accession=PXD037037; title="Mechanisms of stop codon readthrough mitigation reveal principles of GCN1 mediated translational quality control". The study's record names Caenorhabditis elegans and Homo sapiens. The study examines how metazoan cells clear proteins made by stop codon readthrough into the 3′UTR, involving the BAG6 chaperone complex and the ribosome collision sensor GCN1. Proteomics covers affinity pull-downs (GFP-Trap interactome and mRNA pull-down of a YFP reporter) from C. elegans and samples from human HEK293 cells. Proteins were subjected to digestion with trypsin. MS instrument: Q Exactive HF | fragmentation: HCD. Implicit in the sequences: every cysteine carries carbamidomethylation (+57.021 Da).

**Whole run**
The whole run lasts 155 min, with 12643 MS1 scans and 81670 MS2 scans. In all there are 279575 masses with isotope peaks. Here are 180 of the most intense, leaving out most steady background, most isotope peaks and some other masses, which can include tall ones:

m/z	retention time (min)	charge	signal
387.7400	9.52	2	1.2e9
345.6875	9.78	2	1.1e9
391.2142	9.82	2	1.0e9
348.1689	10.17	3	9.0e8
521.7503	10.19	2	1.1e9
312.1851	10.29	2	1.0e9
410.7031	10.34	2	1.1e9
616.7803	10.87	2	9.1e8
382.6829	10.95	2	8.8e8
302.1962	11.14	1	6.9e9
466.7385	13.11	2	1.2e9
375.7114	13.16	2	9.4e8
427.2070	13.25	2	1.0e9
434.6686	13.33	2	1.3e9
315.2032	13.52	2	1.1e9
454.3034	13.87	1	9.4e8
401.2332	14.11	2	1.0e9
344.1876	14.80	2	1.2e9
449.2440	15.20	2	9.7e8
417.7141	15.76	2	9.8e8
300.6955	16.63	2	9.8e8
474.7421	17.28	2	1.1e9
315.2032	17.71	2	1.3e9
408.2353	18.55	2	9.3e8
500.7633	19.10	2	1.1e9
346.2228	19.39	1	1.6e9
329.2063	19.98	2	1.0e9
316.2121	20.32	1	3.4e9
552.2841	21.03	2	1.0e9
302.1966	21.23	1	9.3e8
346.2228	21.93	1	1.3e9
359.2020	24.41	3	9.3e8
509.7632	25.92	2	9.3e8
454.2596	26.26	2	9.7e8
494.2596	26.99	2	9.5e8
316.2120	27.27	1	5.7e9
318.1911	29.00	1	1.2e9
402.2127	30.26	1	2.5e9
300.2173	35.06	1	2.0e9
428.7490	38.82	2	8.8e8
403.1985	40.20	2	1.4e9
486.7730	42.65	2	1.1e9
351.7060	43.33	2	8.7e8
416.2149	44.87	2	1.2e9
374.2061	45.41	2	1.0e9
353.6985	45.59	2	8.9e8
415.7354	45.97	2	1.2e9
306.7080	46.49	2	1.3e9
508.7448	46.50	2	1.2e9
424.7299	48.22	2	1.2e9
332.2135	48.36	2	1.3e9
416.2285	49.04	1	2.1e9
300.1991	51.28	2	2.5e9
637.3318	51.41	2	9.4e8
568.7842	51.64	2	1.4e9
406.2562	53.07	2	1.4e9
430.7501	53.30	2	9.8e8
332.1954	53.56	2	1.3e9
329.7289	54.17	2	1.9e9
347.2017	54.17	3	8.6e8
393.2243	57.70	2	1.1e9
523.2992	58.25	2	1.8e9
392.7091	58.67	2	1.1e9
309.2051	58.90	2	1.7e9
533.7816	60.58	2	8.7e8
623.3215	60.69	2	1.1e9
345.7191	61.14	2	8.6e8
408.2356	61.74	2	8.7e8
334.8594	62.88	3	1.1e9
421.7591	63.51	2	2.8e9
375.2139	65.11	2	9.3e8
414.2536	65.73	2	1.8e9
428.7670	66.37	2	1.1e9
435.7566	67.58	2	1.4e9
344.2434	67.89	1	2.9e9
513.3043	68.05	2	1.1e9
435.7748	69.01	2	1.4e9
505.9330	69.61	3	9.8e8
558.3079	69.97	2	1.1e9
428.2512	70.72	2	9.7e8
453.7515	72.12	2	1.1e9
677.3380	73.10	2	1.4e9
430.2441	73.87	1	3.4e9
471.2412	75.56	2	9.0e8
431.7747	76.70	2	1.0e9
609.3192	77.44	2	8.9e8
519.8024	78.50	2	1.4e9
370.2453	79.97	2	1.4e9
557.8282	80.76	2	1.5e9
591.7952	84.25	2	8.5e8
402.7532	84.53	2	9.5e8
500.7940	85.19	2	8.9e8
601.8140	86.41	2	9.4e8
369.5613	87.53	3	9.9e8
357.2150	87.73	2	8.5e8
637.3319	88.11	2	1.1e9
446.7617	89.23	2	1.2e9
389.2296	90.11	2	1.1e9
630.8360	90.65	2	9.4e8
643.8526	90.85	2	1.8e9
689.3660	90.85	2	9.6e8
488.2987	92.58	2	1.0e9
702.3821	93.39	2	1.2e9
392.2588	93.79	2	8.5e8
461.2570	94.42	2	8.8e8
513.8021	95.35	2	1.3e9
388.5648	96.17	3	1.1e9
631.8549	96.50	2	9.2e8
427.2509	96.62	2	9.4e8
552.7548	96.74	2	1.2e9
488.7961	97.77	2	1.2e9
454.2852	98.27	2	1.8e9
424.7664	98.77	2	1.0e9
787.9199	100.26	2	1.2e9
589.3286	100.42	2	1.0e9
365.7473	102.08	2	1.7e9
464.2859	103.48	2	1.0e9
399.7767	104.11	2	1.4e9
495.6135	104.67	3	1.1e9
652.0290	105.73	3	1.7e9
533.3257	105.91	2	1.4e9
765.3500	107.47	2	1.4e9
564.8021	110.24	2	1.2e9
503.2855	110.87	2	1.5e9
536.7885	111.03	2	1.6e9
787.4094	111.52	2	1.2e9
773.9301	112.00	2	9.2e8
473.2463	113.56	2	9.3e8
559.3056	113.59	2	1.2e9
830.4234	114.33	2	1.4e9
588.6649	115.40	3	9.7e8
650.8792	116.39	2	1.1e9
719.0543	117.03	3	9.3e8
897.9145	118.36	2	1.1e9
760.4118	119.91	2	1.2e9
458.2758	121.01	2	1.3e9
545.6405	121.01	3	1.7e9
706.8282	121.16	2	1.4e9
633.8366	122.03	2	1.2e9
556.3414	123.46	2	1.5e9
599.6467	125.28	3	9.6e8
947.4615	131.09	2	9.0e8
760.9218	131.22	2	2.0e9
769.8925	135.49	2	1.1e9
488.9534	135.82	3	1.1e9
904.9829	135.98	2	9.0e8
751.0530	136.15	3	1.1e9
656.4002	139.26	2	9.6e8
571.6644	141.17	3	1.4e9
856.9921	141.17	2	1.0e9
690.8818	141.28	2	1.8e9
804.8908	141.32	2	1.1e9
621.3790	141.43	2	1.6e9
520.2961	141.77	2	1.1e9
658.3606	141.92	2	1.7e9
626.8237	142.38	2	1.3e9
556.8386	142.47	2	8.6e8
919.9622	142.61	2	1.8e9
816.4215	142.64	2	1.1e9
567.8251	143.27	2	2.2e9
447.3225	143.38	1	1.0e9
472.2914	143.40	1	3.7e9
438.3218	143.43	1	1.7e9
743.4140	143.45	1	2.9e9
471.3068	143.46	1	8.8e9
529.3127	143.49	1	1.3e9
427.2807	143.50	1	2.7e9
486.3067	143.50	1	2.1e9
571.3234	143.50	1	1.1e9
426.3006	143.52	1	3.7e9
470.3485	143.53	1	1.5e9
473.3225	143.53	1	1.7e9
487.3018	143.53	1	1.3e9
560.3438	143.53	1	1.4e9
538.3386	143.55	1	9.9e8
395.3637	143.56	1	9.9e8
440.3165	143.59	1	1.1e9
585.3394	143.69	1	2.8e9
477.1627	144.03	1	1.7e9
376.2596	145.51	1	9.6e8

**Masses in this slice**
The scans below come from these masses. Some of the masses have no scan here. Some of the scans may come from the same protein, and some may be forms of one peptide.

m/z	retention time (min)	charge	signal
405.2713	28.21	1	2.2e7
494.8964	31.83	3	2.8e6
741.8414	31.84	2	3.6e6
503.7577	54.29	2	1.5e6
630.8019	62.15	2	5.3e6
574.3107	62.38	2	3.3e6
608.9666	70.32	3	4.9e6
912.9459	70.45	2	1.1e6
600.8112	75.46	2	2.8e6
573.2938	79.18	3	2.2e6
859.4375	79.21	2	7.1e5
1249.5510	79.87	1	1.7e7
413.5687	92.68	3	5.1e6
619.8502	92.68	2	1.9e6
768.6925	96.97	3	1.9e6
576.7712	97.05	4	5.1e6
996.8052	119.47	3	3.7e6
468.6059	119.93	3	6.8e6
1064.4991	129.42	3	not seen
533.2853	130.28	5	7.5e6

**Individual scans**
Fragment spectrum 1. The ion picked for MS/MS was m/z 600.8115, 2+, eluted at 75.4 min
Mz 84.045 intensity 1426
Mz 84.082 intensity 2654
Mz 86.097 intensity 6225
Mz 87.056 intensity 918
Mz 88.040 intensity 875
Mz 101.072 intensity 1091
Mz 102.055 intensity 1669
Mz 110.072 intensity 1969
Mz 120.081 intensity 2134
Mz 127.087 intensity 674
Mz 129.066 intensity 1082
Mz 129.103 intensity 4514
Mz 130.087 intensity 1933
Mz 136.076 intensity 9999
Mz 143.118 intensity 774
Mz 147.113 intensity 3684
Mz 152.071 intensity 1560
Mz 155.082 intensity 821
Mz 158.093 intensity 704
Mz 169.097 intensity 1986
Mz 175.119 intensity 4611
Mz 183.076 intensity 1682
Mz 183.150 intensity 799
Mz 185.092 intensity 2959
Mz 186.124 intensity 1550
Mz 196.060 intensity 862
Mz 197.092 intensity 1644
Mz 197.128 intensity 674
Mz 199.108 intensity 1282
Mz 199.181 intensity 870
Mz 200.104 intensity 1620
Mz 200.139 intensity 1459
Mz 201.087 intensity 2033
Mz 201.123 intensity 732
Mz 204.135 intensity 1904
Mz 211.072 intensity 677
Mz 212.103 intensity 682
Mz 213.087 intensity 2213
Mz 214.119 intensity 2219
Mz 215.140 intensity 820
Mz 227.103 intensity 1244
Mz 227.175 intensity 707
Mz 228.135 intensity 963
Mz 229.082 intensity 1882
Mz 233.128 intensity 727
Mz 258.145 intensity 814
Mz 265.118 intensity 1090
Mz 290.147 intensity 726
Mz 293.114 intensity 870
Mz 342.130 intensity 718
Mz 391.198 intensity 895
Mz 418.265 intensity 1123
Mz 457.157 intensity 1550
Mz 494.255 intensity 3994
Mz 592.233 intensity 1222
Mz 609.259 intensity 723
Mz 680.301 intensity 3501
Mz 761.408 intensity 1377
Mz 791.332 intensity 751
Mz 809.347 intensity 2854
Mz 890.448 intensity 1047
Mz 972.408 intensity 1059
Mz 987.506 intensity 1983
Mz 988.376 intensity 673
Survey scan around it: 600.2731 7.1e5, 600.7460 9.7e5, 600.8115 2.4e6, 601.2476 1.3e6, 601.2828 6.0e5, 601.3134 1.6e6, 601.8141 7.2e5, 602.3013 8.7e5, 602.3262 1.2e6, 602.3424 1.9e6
Marked peaks: 147.11 y1 +K | 204.14 y2 +G | 418.27 y4 +TL | 761.41 y7 +DDI | 890.45 y8 +E | 987.51 y9 +P | 494.26 y9++ | 214.12 b2 +VN | 129.10 y1-H2O | 130.09 y1-NH3 | 197.09 b2-NH3 | 186.12 a2 | 342.13 PED internal | 457.16 PEDD internal | 84.05 imm(E-H2O) | 84.08 imm(K-NH3) | 86.10 imm(L/I) | 87.06 imm(N) | 88.04 imm(D) | 102.06 imm(E)
Possible sequences: {"VNPEDDITLGK": "confident, 99%"}

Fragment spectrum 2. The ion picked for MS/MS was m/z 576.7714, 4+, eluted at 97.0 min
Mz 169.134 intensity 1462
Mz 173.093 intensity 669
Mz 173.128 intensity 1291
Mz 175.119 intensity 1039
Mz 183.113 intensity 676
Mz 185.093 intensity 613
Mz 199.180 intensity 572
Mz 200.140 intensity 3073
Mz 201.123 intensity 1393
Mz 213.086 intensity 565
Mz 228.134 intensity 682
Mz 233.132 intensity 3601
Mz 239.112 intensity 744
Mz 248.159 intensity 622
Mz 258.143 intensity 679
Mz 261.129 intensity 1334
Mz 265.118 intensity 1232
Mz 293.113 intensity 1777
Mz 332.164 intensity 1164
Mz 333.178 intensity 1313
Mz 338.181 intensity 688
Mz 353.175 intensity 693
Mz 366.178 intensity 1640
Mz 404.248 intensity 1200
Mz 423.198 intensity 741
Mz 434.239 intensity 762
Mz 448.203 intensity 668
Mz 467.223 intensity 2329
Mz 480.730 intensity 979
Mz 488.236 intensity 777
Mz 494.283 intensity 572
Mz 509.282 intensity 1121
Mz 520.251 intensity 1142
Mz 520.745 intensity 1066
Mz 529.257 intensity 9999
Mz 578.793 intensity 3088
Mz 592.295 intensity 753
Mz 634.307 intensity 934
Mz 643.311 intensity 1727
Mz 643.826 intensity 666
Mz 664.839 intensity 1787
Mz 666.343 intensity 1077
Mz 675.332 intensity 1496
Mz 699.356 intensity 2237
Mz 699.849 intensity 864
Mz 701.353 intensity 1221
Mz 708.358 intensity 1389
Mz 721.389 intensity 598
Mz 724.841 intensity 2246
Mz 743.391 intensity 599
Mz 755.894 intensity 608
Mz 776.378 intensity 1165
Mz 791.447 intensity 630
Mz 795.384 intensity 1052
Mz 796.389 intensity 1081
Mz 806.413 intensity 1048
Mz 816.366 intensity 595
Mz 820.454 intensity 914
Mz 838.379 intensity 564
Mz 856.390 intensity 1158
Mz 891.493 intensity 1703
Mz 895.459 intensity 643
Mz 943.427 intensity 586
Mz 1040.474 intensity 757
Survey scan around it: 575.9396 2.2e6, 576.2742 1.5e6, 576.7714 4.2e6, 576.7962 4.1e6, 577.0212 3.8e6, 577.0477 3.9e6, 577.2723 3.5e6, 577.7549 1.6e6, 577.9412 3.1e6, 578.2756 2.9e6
Marked peaks: 175.12 y1 +R | 338.18 y2 +Y | 494.28 y3 +R | 480.73 y7++ | 529.26 y8++ +P | 353.18 y8+++ | 578.79 y9++ +V | 643.31 y10++ +E | 724.84 y11++ +Y | 366.18 b3 +DIH | 467.22 b4 +T | 856.39 b7 +PYE | 943.43 y7-NH3 | 1040.47 y8-NH3 | 520.25 y8-H2O++ | 520.75 y8-NH3++ | 634.31 y10-H2O++ | 838.38 b7-H2O | 201.12 a2 | 185.09 PS internal | 239.11 HT internal | 265.12 TY internal | 293.11 YE internal
Possible sequences: {"DIHTPYEYEVPSTYDRYR": "confident, 99%"}

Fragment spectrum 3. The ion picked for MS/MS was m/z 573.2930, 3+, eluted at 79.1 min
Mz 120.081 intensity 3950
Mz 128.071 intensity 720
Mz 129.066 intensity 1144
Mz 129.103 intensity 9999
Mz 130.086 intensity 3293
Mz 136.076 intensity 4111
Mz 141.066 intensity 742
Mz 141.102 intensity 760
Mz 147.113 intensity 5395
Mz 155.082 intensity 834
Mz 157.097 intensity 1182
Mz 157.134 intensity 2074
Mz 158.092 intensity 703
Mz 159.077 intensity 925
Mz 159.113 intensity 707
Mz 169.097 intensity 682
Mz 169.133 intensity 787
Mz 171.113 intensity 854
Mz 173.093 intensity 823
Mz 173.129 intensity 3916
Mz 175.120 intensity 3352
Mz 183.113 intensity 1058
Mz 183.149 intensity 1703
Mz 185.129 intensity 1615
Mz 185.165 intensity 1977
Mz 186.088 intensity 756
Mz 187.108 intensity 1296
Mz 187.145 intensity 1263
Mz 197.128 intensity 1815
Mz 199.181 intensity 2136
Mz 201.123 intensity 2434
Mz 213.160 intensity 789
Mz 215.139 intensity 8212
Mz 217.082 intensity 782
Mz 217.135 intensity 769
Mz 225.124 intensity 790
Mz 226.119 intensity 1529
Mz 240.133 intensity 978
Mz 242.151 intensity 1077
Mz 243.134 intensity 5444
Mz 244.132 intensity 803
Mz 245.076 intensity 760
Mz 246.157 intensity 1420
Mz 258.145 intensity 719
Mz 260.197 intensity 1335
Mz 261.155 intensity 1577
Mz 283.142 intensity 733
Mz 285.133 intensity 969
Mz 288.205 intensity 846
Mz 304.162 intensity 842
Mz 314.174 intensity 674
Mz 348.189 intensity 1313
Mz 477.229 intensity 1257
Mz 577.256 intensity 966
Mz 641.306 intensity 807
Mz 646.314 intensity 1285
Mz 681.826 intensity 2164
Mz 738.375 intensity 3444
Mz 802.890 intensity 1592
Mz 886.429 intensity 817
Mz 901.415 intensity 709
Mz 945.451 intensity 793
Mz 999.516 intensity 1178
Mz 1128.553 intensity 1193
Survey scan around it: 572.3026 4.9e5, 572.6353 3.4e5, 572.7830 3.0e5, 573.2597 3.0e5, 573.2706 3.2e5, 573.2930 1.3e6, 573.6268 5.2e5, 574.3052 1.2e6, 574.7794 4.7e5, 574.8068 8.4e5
Marked peaks: 147.11 y1 +K | 261.16 y2 +N | 348.19 y3 +S | 477.23 y4 +E | 646.31 y11++ | 681.83 y12++ +A | 738.38 y13++ +L | 802.89 y14++ +E | 243.13 b2 +IE | 129.10 y1-H2O | 130.09 y1-NH3 | 244.13 y2-NH3 | 225.12 b2-H2O | 215.14 a2 | 314.17 ELA internal
Possible sequences: {"IELAISRDEVDESNK": "confident, 99%"}

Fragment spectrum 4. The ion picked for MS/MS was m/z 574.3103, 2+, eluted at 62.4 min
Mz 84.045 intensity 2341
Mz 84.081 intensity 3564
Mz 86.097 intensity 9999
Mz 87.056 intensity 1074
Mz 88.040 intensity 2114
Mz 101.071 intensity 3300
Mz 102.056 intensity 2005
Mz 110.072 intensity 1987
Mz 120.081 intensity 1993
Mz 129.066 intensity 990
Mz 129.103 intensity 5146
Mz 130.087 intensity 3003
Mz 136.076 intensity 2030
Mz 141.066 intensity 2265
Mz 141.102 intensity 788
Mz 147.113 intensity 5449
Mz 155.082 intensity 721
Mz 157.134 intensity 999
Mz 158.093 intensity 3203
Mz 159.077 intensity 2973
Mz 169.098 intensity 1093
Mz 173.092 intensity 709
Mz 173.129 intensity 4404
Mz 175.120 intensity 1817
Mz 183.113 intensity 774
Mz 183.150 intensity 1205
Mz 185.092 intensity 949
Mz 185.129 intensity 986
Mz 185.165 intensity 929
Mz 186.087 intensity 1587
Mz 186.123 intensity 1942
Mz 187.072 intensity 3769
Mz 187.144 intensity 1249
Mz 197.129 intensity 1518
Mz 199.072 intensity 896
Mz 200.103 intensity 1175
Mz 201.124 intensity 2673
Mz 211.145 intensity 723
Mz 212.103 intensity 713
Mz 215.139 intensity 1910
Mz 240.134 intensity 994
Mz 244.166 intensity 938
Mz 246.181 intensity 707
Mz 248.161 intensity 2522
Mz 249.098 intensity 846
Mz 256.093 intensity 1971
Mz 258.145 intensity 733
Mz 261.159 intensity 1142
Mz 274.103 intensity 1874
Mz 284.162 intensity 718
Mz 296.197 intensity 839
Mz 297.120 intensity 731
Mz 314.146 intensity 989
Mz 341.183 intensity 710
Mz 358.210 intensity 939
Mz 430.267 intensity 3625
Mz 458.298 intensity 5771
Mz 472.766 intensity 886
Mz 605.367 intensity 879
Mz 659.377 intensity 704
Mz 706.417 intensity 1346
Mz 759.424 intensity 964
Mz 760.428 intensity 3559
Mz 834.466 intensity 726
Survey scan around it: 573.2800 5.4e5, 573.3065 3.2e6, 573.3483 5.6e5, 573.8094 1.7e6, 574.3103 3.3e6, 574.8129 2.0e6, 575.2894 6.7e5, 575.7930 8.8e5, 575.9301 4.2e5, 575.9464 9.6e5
Marked peaks: 147.11 y1 +K | 248.16 y2 +T | 458.30 y4 +PL | 605.37 y5 +F | 706.42 y6 +T | 834.47 y7 +Q | 186.09 b2 +NA | 314.15 b3 +Q | 129.10 y1-H2O | 130.09 y1-NH3 | 472.77 y8-H2O++ | 297.12 b3-NH3 | 87.06 a1 | 158.09 a2 | 358.21 FPL internal | 84.05 imm(Q-NH3) | 84.08 imm(K-NH3) | 86.10 imm(L/I) | 101.07 imm(Q) | 120.08 imm(F)
Possible sequences: {"NAQQTFPLTK": "confident, 99%"}

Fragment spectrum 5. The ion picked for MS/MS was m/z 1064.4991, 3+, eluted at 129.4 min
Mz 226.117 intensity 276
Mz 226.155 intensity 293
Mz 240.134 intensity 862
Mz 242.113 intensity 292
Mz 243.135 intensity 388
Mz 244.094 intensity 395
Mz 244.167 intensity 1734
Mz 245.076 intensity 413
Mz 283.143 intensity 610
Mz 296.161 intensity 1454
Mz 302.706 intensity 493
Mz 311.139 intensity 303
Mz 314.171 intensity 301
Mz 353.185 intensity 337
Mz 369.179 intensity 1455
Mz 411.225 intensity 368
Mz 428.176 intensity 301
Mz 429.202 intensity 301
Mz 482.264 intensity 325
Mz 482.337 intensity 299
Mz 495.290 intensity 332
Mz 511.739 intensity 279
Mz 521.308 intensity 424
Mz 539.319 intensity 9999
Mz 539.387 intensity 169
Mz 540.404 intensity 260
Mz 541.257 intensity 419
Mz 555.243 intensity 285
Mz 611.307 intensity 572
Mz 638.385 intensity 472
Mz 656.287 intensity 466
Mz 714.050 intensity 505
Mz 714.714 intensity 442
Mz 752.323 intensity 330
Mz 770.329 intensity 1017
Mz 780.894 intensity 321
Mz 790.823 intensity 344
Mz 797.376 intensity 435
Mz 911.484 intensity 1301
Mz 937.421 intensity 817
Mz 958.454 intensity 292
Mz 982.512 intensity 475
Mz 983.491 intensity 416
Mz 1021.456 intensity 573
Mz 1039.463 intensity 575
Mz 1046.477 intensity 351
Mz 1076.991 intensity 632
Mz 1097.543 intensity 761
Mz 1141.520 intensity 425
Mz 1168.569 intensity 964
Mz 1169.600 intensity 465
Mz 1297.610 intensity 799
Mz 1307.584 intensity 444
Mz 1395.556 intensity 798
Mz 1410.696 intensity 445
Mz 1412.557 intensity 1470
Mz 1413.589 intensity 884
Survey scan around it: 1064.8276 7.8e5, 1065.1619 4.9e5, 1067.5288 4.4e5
Marked peaks: 244.17 y2 +PK | 539.32 y5 +PPT | 638.39 y6 +V | 911.48 y9 +GSE | 982.51 y10 +A | 1097.54 y11 +D | 1168.57 y12 +A | 1297.61 y13 +E | 1410.70 y14 +L | 428.18 b4 | 541.26 b5 +L | 656.29 b6 +D | 770.33 b7 +N | 1039.46 b10 +PTA | 1412.56 b13 +DEE | 226.16 y2-H2O | 521.31 y5-H2O | 797.38 y16-NH3++ | 752.32 b7-H2O | 1021.46 b10-H2O | 1395.56 b13-NH3 | 240.13 PAA internal | 243.14 EL internal | 244.09 DAG internal | 245.08 DE internal | 296.16 PPT internal | 314.17 AEL internal
Possible sequences: {"TPNDLDNPTADEEPAAELEADAGSEVPPTPK isolated at M+1": "probable, 90%"}

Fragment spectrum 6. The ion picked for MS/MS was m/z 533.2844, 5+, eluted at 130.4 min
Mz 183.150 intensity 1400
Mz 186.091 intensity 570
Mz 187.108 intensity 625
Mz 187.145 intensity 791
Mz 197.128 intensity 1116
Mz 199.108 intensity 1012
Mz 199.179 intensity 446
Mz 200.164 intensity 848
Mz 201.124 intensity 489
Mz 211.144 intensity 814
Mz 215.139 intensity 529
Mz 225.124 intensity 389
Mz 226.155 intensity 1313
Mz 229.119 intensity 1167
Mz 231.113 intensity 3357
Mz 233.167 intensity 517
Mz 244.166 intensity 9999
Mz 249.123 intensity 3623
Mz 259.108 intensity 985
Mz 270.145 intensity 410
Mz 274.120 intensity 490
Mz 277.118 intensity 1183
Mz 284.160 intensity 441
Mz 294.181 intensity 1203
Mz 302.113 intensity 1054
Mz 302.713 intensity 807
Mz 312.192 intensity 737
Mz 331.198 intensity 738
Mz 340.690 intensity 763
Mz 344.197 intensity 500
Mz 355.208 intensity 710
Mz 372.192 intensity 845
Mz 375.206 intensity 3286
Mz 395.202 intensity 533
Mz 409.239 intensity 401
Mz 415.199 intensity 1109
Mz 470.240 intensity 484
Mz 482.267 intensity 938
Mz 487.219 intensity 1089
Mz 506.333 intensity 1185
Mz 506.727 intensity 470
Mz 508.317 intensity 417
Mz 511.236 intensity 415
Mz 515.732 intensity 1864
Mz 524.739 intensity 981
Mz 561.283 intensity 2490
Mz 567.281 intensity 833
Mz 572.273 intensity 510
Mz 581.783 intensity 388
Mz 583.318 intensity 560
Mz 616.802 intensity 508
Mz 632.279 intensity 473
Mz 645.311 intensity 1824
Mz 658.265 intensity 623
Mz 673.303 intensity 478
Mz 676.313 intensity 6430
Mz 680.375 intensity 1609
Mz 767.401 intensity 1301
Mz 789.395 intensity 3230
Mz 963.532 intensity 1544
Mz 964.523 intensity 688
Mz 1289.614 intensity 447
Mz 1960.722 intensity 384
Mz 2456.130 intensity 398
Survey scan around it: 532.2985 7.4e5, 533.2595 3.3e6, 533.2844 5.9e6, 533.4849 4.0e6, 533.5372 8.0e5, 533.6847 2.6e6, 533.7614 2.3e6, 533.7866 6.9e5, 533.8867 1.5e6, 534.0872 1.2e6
Marked peaks: 355.21 y3 +HAK | 470.24 y4 +D | 583.32 y5 +L | 680.38 y6 +P | 340.69 y6++ | 767.40 y7 +S | 963.53 y9 +PV | 482.27 y9++ | 229.12 b2 +ID | 632.28 b5 +EHH | 249.12 b6+++ +L | 524.74 b9++ +ESS | 616.80 b11++ +LA | 1289.61 b12 +G | 645.31 b12++ | 375.21 y7-H2O++ | 515.73 b9-H2O++ | 572.27 b10-H2O++ | 201.12 a2 | 284.16 PVS internal | 294.18 PTL-H2O internal | 312.19 PTL internal | 508.32 PTLPV internal
Possible sequences: {"IDEHHLESSLAGVPTLPVSPLDHAK": "confident, 99%"}

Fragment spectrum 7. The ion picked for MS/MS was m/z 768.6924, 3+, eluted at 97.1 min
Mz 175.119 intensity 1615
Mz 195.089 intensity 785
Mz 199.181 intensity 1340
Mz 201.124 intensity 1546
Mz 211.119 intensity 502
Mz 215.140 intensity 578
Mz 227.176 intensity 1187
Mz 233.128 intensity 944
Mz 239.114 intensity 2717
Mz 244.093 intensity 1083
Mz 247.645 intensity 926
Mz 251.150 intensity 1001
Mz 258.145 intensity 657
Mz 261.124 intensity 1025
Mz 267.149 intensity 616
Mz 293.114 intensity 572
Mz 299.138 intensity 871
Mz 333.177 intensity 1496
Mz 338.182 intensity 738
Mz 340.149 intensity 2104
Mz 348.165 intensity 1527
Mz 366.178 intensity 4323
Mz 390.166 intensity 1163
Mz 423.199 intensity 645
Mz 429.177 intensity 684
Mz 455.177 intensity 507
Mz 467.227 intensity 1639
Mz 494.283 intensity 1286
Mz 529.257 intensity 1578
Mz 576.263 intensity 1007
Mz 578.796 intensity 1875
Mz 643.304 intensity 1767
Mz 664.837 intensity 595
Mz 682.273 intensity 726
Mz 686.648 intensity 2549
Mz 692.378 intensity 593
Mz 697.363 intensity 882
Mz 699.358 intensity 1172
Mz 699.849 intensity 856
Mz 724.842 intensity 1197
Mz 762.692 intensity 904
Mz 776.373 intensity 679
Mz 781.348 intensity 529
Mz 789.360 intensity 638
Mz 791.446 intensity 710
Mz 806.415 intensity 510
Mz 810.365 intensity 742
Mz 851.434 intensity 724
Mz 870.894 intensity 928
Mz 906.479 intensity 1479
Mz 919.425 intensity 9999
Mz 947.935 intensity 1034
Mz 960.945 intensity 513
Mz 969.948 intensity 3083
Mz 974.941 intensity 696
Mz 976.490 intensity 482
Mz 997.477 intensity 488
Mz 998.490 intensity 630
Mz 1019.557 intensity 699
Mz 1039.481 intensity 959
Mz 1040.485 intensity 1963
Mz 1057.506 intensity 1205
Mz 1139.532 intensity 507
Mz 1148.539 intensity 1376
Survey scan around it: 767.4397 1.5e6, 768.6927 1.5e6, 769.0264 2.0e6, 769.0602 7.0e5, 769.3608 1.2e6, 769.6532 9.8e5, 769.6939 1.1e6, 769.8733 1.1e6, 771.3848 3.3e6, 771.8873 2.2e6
Same neutral mass as scan 2, at another charge and at about the same time. The peaks in common include that scan's b4, y1, y2, y3, y8++, y9++, y10++ and y11++.
Marked peaks: 175.12 y1 +R | 338.18 y2 +Y | 494.28 y3 +R | 247.65 y3++ | 1057.51 y8 | 529.26 y8++ | 578.80 y9++ +V | 643.30 y10++ +E | 724.84 y11++ +Y | 789.36 y12++ +E | 870.89 y13++ +Y | 919.43 y14++ +P | 969.95 y15++ +T | 366.18 b3 +DIH | 467.23 b4 +T | 1040.49 y8-NH3 | 960.95 y15-H2O++ | 348.17 b3-H2O | 974.94 b16-H2O++ | 201.12 a2 | 762.69 prec-H2O+++ | 211.12 HT-CO internal | 233.13 PY-CO internal | 239.11 HT internal | 251.15 IH internal | 261.12 PY internal | 293.11 YE internal | 390.17 PYE internal | 682.27 PYEYE internal
Possible sequences: {"DIHTPYEYEVPSTYDRYR": "confident, 99%"}

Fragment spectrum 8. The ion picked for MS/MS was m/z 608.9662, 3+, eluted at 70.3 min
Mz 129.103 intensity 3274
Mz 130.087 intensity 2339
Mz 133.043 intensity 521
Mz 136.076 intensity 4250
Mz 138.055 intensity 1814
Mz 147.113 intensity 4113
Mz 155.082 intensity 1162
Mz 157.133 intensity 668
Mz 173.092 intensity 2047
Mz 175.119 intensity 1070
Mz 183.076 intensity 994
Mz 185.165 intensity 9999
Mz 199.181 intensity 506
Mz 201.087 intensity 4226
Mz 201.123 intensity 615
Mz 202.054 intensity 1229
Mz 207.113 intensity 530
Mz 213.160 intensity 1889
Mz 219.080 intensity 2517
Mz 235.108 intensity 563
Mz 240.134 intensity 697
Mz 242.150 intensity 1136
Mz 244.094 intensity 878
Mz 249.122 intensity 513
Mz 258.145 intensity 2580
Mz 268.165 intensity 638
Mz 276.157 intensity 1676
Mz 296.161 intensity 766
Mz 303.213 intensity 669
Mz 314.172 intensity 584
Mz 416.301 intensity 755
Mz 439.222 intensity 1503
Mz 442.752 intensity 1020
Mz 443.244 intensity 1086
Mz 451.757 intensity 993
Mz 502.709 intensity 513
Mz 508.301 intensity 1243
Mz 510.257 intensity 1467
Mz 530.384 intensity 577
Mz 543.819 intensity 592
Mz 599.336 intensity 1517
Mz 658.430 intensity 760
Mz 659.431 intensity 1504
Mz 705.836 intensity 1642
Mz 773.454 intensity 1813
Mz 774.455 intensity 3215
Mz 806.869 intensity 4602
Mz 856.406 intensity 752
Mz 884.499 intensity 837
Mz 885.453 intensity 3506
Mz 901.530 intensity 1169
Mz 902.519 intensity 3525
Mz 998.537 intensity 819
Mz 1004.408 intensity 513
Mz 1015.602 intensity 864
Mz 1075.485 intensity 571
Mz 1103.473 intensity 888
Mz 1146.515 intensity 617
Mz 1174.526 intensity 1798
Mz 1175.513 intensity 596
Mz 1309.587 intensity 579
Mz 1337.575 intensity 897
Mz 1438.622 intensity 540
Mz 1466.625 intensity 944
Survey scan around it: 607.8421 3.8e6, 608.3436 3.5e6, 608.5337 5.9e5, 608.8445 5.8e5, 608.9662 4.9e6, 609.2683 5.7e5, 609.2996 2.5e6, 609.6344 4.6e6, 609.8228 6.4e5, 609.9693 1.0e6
Marked peaks: 147.11 y1 +K | 276.16 y2 +E | 439.22 y3 +Y | 510.26 y4 +A | 705.84 y11++ | 806.87 y13++ +SD | 856.41 y14++ +V | 213.16 b2 +LV | 1103.47 b9 | 129.10 y1-H2O | 130.09 y1-NH3 | 258.15 y2-H2O | 296.16 y5-H2O++ | 185.17 a2 | 1075.49 a9 | 133.04 imm(C(cam)) | 136.08 imm(Y)
Possible sequences: {"LVSDCEQDRLVAYEK": "confident, 99%"}

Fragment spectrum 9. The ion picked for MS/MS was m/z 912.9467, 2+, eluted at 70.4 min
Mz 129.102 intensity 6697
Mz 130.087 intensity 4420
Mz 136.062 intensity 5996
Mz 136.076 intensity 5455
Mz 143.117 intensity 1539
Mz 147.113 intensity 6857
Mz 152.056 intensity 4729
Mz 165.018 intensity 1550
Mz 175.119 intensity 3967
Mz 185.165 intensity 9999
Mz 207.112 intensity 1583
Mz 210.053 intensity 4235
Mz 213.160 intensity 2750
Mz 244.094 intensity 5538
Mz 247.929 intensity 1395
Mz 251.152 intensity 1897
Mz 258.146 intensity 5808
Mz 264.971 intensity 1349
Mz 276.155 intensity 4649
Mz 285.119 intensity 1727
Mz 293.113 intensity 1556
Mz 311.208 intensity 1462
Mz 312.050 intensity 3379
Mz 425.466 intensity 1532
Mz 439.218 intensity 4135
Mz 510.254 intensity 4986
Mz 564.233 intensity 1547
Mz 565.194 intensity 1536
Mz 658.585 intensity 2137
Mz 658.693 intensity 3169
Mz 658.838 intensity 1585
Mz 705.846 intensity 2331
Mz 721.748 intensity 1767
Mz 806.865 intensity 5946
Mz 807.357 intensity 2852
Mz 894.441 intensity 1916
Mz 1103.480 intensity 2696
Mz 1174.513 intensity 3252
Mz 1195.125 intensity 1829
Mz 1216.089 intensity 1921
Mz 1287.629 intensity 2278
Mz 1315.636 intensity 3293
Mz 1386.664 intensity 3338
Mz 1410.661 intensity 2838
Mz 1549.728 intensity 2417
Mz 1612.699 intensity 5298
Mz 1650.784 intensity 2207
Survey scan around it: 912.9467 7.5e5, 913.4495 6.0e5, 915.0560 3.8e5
The same neutral mass as scan 8, in a different charge state and at about the same time. The peaks in common include scan 8's b2, b9, y1, y2, y3, y4, y11++ and y13++.
Marked peaks: 147.11 y1 +K | 276.16 y2 +E | 439.22 y3 +Y | 510.25 y4 +A | 1410.66 y11 | 705.85 y11++ | 806.87 y13++ +SD | 213.16 b2 +LV | 1103.48 b9 | 1315.64 b11 +LV | 1386.66 b12 +A | 1549.73 b13 +Y | 129.10 y1-H2O | 130.09 y1-NH3 | 258.15 y2-H2O | 185.17 a2 | 1287.63 a11 | 244.09 QD internal | 293.11 YE internal | 136.08 imm(Y)
Possible sequences: {"LVSDCEQDRLVAYEK": "confident, 99%"}

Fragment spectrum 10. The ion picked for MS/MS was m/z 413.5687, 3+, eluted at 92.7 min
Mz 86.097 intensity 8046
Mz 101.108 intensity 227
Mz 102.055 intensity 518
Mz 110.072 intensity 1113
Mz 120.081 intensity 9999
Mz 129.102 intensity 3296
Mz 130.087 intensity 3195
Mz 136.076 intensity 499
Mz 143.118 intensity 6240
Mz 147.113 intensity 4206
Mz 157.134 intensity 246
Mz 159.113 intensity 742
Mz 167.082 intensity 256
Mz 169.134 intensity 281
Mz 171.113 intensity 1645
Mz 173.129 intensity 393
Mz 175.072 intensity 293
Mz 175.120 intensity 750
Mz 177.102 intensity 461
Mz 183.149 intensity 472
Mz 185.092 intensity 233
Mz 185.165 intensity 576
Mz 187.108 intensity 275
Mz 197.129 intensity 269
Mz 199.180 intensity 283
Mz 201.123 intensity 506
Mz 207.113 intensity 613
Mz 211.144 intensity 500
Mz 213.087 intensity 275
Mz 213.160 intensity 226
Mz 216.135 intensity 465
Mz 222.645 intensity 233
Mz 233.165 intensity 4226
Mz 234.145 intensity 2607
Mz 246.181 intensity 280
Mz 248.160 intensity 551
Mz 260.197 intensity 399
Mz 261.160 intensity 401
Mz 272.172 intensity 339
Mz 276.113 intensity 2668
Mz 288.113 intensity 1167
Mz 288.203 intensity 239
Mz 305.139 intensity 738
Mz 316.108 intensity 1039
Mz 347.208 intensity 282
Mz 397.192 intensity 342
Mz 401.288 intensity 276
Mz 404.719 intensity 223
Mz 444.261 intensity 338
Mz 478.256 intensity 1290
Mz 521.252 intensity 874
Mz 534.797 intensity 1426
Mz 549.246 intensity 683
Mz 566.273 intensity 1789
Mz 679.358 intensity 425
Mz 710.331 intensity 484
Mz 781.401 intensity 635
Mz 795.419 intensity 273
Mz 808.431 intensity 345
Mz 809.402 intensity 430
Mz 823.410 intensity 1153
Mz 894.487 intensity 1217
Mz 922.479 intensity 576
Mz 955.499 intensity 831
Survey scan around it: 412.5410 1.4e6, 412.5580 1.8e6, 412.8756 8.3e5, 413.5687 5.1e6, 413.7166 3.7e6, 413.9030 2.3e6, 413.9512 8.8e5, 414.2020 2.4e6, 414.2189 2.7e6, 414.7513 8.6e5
Marked peaks: 147.11 y1 +K | 246.18 y2 +V | 347.21 y6++ | 808.43 y7 +D | 404.72 y7++ | 955.50 y8 +F | 478.26 y8++ | 534.80 y9++ +I | 171.11 b2 +AV | 129.10 y1-H2O | 130.09 y1-NH3 | 187.11 y4-NH3++ | 143.12 a2 | 185.17 VI-CO internal | 213.16 VI internal | 233.17 IF-CO internal | 261.16 IF internal | 566.27 FDRF internal | 86.10 imm(L/I) | 101.11 imm(K) | 120.08 imm(F)
Possible sequences: {"AVIFDRFSGVK": "confident, 99%"}

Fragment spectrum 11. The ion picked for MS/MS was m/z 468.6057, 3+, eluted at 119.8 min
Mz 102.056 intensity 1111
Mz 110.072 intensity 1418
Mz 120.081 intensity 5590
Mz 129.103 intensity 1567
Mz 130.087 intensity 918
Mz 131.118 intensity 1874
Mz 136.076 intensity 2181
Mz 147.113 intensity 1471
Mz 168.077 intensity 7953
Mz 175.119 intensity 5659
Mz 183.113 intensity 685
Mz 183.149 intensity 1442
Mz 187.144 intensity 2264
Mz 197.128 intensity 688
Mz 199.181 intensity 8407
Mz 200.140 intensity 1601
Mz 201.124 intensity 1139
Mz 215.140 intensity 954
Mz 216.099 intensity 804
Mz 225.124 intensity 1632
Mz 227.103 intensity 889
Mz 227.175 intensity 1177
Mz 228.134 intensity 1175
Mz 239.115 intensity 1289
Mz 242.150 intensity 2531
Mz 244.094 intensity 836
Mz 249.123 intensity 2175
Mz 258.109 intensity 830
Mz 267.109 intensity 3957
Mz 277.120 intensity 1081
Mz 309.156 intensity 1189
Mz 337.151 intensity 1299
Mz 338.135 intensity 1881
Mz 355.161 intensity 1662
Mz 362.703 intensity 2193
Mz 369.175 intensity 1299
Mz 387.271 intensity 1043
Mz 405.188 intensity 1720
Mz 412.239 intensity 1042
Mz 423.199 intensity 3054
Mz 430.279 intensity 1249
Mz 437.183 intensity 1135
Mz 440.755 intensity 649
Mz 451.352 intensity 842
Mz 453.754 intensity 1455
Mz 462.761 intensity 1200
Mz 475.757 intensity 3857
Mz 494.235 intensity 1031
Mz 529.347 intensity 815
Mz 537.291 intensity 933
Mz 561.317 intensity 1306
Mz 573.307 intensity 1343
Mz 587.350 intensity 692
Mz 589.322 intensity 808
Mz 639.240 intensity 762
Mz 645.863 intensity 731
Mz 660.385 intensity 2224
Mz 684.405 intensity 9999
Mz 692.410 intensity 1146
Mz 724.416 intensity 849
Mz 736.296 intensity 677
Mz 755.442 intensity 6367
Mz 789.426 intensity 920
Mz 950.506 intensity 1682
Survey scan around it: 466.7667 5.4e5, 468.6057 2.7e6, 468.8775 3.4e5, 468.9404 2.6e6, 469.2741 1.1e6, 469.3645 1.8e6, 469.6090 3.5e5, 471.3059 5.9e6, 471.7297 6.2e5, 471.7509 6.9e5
Marked peaks: 147.11 y1 +K | 187.14 y3++ +IL | 660.39 y6 +SEA | 789.43 y7 +E | 589.32 y11++ | 645.86 y12++ +L | 227.18 b2 +LL | 129.10 y1-H2O | 130.09 y1-NH3 | 537.29 y10-NH3++ | 199.18 a2 | 102.06 imm(E)
Possible sequences: {"LLSITSESEAILK": "likely, 65%", "AKYKGTPEAAVLR": "unlikely, 10%"}

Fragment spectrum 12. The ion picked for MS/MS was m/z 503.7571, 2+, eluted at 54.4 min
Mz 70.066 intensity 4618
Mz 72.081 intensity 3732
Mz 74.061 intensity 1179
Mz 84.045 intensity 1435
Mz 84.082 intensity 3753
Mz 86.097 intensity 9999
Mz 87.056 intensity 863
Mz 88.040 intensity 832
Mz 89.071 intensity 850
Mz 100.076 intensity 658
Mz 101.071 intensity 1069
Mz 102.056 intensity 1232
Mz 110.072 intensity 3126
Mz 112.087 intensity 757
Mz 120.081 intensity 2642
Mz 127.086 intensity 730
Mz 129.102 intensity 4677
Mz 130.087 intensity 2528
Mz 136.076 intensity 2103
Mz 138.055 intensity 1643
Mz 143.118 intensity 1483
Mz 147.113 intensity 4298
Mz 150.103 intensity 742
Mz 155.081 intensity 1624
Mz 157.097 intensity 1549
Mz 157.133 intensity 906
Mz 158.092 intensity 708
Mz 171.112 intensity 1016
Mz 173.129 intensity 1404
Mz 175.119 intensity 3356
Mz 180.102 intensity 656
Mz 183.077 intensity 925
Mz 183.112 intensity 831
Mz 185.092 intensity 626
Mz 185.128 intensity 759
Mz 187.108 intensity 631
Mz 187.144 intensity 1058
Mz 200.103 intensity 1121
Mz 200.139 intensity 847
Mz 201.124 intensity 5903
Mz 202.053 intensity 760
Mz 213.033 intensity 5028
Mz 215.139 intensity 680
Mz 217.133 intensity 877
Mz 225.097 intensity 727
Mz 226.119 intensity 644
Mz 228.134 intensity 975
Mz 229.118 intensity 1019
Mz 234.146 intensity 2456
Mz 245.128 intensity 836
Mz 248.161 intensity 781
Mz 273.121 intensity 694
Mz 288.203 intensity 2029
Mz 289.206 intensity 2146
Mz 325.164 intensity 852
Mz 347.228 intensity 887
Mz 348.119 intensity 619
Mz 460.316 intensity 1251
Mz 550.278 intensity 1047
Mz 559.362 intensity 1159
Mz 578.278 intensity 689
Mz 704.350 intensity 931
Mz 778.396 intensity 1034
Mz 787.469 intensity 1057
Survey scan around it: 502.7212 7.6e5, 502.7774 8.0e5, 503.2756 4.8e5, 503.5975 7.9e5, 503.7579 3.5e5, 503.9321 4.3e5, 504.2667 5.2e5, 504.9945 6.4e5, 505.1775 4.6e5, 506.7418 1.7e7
Marked peaks: 147.11 y1 +K | 578.28 y6 | 778.40 y8 +SI | 229.12 b2 +DI | 129.10 y1-H2O | 130.09 y1-NH3 | 187.11 y2-NH3 | 88.04 a1 | 201.12 a2 | 74.06 imm(T) | 84.08 imm(K-NH3) | 86.10 imm(L/I)
Possible sequences: {"DISITDASGK": "probable, 90%"}

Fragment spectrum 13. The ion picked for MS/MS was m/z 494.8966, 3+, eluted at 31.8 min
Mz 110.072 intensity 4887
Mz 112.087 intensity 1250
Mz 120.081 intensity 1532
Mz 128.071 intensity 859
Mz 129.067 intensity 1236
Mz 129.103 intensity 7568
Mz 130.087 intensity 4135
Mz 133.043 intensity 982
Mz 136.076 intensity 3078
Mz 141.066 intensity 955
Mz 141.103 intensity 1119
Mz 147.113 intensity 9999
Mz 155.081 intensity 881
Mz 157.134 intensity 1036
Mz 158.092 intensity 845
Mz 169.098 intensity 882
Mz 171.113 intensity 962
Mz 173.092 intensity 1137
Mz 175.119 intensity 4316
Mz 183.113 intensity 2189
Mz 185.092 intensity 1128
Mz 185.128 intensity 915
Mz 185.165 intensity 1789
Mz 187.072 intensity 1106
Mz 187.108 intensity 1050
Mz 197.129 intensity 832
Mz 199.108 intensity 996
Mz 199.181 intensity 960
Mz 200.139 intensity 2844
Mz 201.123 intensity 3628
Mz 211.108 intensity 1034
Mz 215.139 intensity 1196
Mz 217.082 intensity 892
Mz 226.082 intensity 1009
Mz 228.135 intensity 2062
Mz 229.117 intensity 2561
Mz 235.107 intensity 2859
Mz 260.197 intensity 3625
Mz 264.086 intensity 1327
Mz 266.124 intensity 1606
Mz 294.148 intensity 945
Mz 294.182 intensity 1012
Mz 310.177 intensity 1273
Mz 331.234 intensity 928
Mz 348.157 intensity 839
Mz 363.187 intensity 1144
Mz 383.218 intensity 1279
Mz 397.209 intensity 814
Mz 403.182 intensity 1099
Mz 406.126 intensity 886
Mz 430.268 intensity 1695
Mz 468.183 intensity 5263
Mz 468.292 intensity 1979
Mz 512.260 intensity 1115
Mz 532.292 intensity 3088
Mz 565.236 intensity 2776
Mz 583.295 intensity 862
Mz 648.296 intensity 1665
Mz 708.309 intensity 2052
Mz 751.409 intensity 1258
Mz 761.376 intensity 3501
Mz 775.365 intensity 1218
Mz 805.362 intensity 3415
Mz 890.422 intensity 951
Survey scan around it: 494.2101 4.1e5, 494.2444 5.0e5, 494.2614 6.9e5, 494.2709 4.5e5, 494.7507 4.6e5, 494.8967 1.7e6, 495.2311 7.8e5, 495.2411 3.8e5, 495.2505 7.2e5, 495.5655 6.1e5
Marked peaks: 147.11 y1 +K | 363.19 y3 +SE | 708.31 y6 +TED | 805.36 y7 +P | 403.18 y7++ | 266.12 b2 +HQ | 468.18 b4 +SD | 565.24 b5 +P | 775.37 b7 +IP | 129.10 y1-H2O | 130.09 y1-NH3 | 173.09 y3-H2O++ | 226.08 b4-NH3++ | 110.07 imm(H)
Possible sequences: {"HQSDPIPTEDSEK": "confident, 99%"}

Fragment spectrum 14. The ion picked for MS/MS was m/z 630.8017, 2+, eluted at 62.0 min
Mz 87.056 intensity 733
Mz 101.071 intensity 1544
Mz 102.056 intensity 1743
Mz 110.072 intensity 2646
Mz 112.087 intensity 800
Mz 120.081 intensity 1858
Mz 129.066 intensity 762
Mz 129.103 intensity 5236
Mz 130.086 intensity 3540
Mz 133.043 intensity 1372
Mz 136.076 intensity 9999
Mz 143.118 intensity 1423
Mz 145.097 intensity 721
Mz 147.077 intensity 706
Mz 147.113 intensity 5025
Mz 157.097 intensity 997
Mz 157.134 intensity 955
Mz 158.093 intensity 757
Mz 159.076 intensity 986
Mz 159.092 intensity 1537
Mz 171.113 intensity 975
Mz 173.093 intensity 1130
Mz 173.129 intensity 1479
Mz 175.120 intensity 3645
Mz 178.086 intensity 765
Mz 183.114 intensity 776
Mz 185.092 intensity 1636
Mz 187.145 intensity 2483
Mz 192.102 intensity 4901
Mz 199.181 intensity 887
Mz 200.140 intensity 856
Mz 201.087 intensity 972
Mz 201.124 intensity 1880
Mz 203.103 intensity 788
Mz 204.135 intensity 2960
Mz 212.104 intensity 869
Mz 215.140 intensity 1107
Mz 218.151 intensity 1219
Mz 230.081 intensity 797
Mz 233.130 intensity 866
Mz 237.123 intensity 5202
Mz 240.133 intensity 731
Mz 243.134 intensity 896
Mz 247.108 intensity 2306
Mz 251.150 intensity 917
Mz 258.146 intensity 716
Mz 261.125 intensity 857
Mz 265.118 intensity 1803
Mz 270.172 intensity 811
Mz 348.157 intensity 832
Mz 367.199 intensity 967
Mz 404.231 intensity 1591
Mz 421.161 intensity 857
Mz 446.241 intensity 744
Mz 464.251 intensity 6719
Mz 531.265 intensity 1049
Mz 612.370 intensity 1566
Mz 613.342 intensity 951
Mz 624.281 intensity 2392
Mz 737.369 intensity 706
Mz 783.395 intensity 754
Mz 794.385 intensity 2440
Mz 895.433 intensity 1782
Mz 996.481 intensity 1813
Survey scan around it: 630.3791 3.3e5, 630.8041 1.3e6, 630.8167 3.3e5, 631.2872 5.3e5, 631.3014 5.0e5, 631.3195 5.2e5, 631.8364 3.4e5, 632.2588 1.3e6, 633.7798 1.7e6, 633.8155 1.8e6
Marked peaks: 147.11 y1 +K | 204.14 y2 +G | 367.20 y3 +Y | 464.25 y4 +P | 624.28 y5 +C | 737.37 y6 +L | 794.39 y7 +G | 895.43 y8 +T | 996.48 y9 +T | 265.12 b2 +YT | 129.10 y1-H2O | 130.09 y1-NH3 | 446.24 y4-H2O | 247.11 b2-H2O | 348.16 b3-H2O | 237.12 a2 | 143.12 GL-CO internal | 159.08 TG internal | 171.11 GL internal | 185.09 TT-H2O internal | 203.10 TT internal | 233.13 PY-CO internal | 261.13 PY internal | 133.04 imm(C(cam)) | 136.08 imm(Y)
Possible sequences: {"YTTTGLCPYGK": "confident, 99%"}

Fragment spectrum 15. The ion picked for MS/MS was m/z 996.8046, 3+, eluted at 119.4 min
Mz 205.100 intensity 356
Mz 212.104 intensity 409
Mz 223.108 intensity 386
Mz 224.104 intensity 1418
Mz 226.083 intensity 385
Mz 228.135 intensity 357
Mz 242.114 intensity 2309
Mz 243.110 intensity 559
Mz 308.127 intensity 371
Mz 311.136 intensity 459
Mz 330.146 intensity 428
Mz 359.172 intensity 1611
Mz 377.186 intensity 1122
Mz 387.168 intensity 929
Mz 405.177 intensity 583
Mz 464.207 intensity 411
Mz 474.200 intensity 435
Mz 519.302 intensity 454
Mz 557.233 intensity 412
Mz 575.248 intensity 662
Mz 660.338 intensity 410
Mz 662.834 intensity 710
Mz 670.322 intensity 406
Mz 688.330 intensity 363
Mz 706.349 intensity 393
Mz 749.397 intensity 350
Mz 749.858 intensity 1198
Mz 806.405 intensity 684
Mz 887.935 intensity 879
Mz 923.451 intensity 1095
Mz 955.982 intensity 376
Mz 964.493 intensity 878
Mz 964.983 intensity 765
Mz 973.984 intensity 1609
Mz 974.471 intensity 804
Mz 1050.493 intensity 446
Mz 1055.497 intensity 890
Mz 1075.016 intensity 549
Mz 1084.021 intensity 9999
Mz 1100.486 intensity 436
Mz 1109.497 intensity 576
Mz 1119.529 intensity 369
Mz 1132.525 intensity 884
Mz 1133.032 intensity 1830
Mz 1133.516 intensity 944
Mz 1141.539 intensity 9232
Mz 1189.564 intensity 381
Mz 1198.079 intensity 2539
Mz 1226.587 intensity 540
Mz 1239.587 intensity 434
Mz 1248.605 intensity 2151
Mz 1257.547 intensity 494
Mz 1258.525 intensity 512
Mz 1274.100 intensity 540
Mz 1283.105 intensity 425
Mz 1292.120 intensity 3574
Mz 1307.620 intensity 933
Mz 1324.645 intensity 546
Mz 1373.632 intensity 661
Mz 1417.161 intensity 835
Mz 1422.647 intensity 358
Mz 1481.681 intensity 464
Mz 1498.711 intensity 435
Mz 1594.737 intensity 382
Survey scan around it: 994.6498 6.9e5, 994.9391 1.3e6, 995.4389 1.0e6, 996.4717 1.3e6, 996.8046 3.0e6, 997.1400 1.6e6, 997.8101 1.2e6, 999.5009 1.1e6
Marked peaks: 519.30 y4 | 749.40 y6 +TE | 1324.65 y11 | 662.83 y11++ | 1498.71 y13 +SS | 749.86 y13++ | 806.41 y14++ +I | 887.94 y15++ +Y | 923.45 y16++ +A | 973.98 y17++ +T | 1055.50 y18++ +Y | 1084.02 y19++ +G | 1141.54 y20++ +N[+0.9840] | 1198.08 y21++ +I | 1248.61 y22++ +T | 1292.12 y23++ +S | 1373.63 y24++ +Y | 1417.16 y25++ +S | 242.11 b3 +GPS | 405.18 b4 +Y | 706.35 b7 +STI | 1307.62 y11-NH3 | 1481.68 y13-NH3 | 964.98 y17-H2O++ | 1075.02 y19-H2O++ | 1132.53 y20-H2O++ | 1133.03 y20-NH3++ | 1189.56 y21-NH3++ | 1239.59 y22-H2O++ | 1283.11 y23-H2O++ | 224.10 b3-H2O | 387.17 b4-H2O | 474.20 b5-H2O | 575.25 b6-H2O | 688.33 b7-H2O
Possible sequences: {"GPSYSTIN[+0.9840]GYTAYISSPSYVETESTRR isolated at M+1": "probable, 90%"}

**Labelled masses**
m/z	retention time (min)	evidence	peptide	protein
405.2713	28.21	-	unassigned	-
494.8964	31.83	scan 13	HQSDPIPTEDSEK	skr-2
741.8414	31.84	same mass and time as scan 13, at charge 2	HQSDPIPTEDSEK	skr-2
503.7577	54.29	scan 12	DISITDASGK	C05D12.3
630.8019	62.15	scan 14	YTTTGLCPYGK	oma-1 (or a close relative)
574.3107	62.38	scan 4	NAQQTFPLTK	C05D12.3
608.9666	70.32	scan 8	LVSDCEQDRLVAYEK	MPN domain-containing protein (Q93568)
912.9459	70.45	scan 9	LVSDCEQDRLVAYEK	MPN domain-containing protein (Q93568)
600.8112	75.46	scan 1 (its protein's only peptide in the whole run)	VNPEDDITLGK	pgp-3 (rests on one peptide)
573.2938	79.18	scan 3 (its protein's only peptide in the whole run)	IELAISRDEVDESNK	FK506-binding protein 5-like (Q20881) (rests on one peptide)
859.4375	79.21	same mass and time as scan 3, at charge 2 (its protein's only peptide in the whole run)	IELAISRDEVDESNK	FK506-binding protein 5-like (Q20881) (rests on one peptide)
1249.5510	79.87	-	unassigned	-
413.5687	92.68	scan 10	AVIFDRFSGVK	phb-1
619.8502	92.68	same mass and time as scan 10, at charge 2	AVIFDRFSGVK	phb-1
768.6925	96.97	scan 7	DIHTPYEYEVPSTYDRYR	Aggrecan core protein (Q8MXJ1)
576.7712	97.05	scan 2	DIHTPYEYEVPSTYDRYR	Aggrecan core protein (Q8MXJ1)
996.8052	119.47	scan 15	GPSYSTIN[+0.9840]GYTAYISSPSYVETESTRR isolated at M+1	Aggrecan core protein (Q8MXJ1)
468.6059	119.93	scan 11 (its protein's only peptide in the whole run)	LLSITSESEAILK (uncertain)	GRIP domain-containing protein (Q20298), if the peptide is right (rests on one peptide)
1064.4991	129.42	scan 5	TPNDLDNPTADEEPAAELEADAGSEVPPTPK isolated at M+1	Aggrecan core protein (Q8MXJ1)
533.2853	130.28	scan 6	IDEHHLESSLAGVPTLPVSPLDHAK	oma-1

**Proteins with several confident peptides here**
- Scans 2, 5, 7 and 15: 3 peptides of Aggrecan core protein (CELE_T23E7.2, Q8MXJ1). These scans cover residues 270-300, 806-823 and 828-854 of its 908 residues.
- Scans 4 and 12: 2 peptides of EGF-like domain-containing protein (C05D12.3, Q6A4V9). These scans cover residues 187-196 and 759-768 of its 1039 residues.
- Scans 6 and 14: 2 peptides of CCCH-type zinc finger protein oma-1 (oma-1, G5EC86). These scans cover residues 11-35 and 163-173 of its 407 residues. 1 of the peptides could also come from a close relative.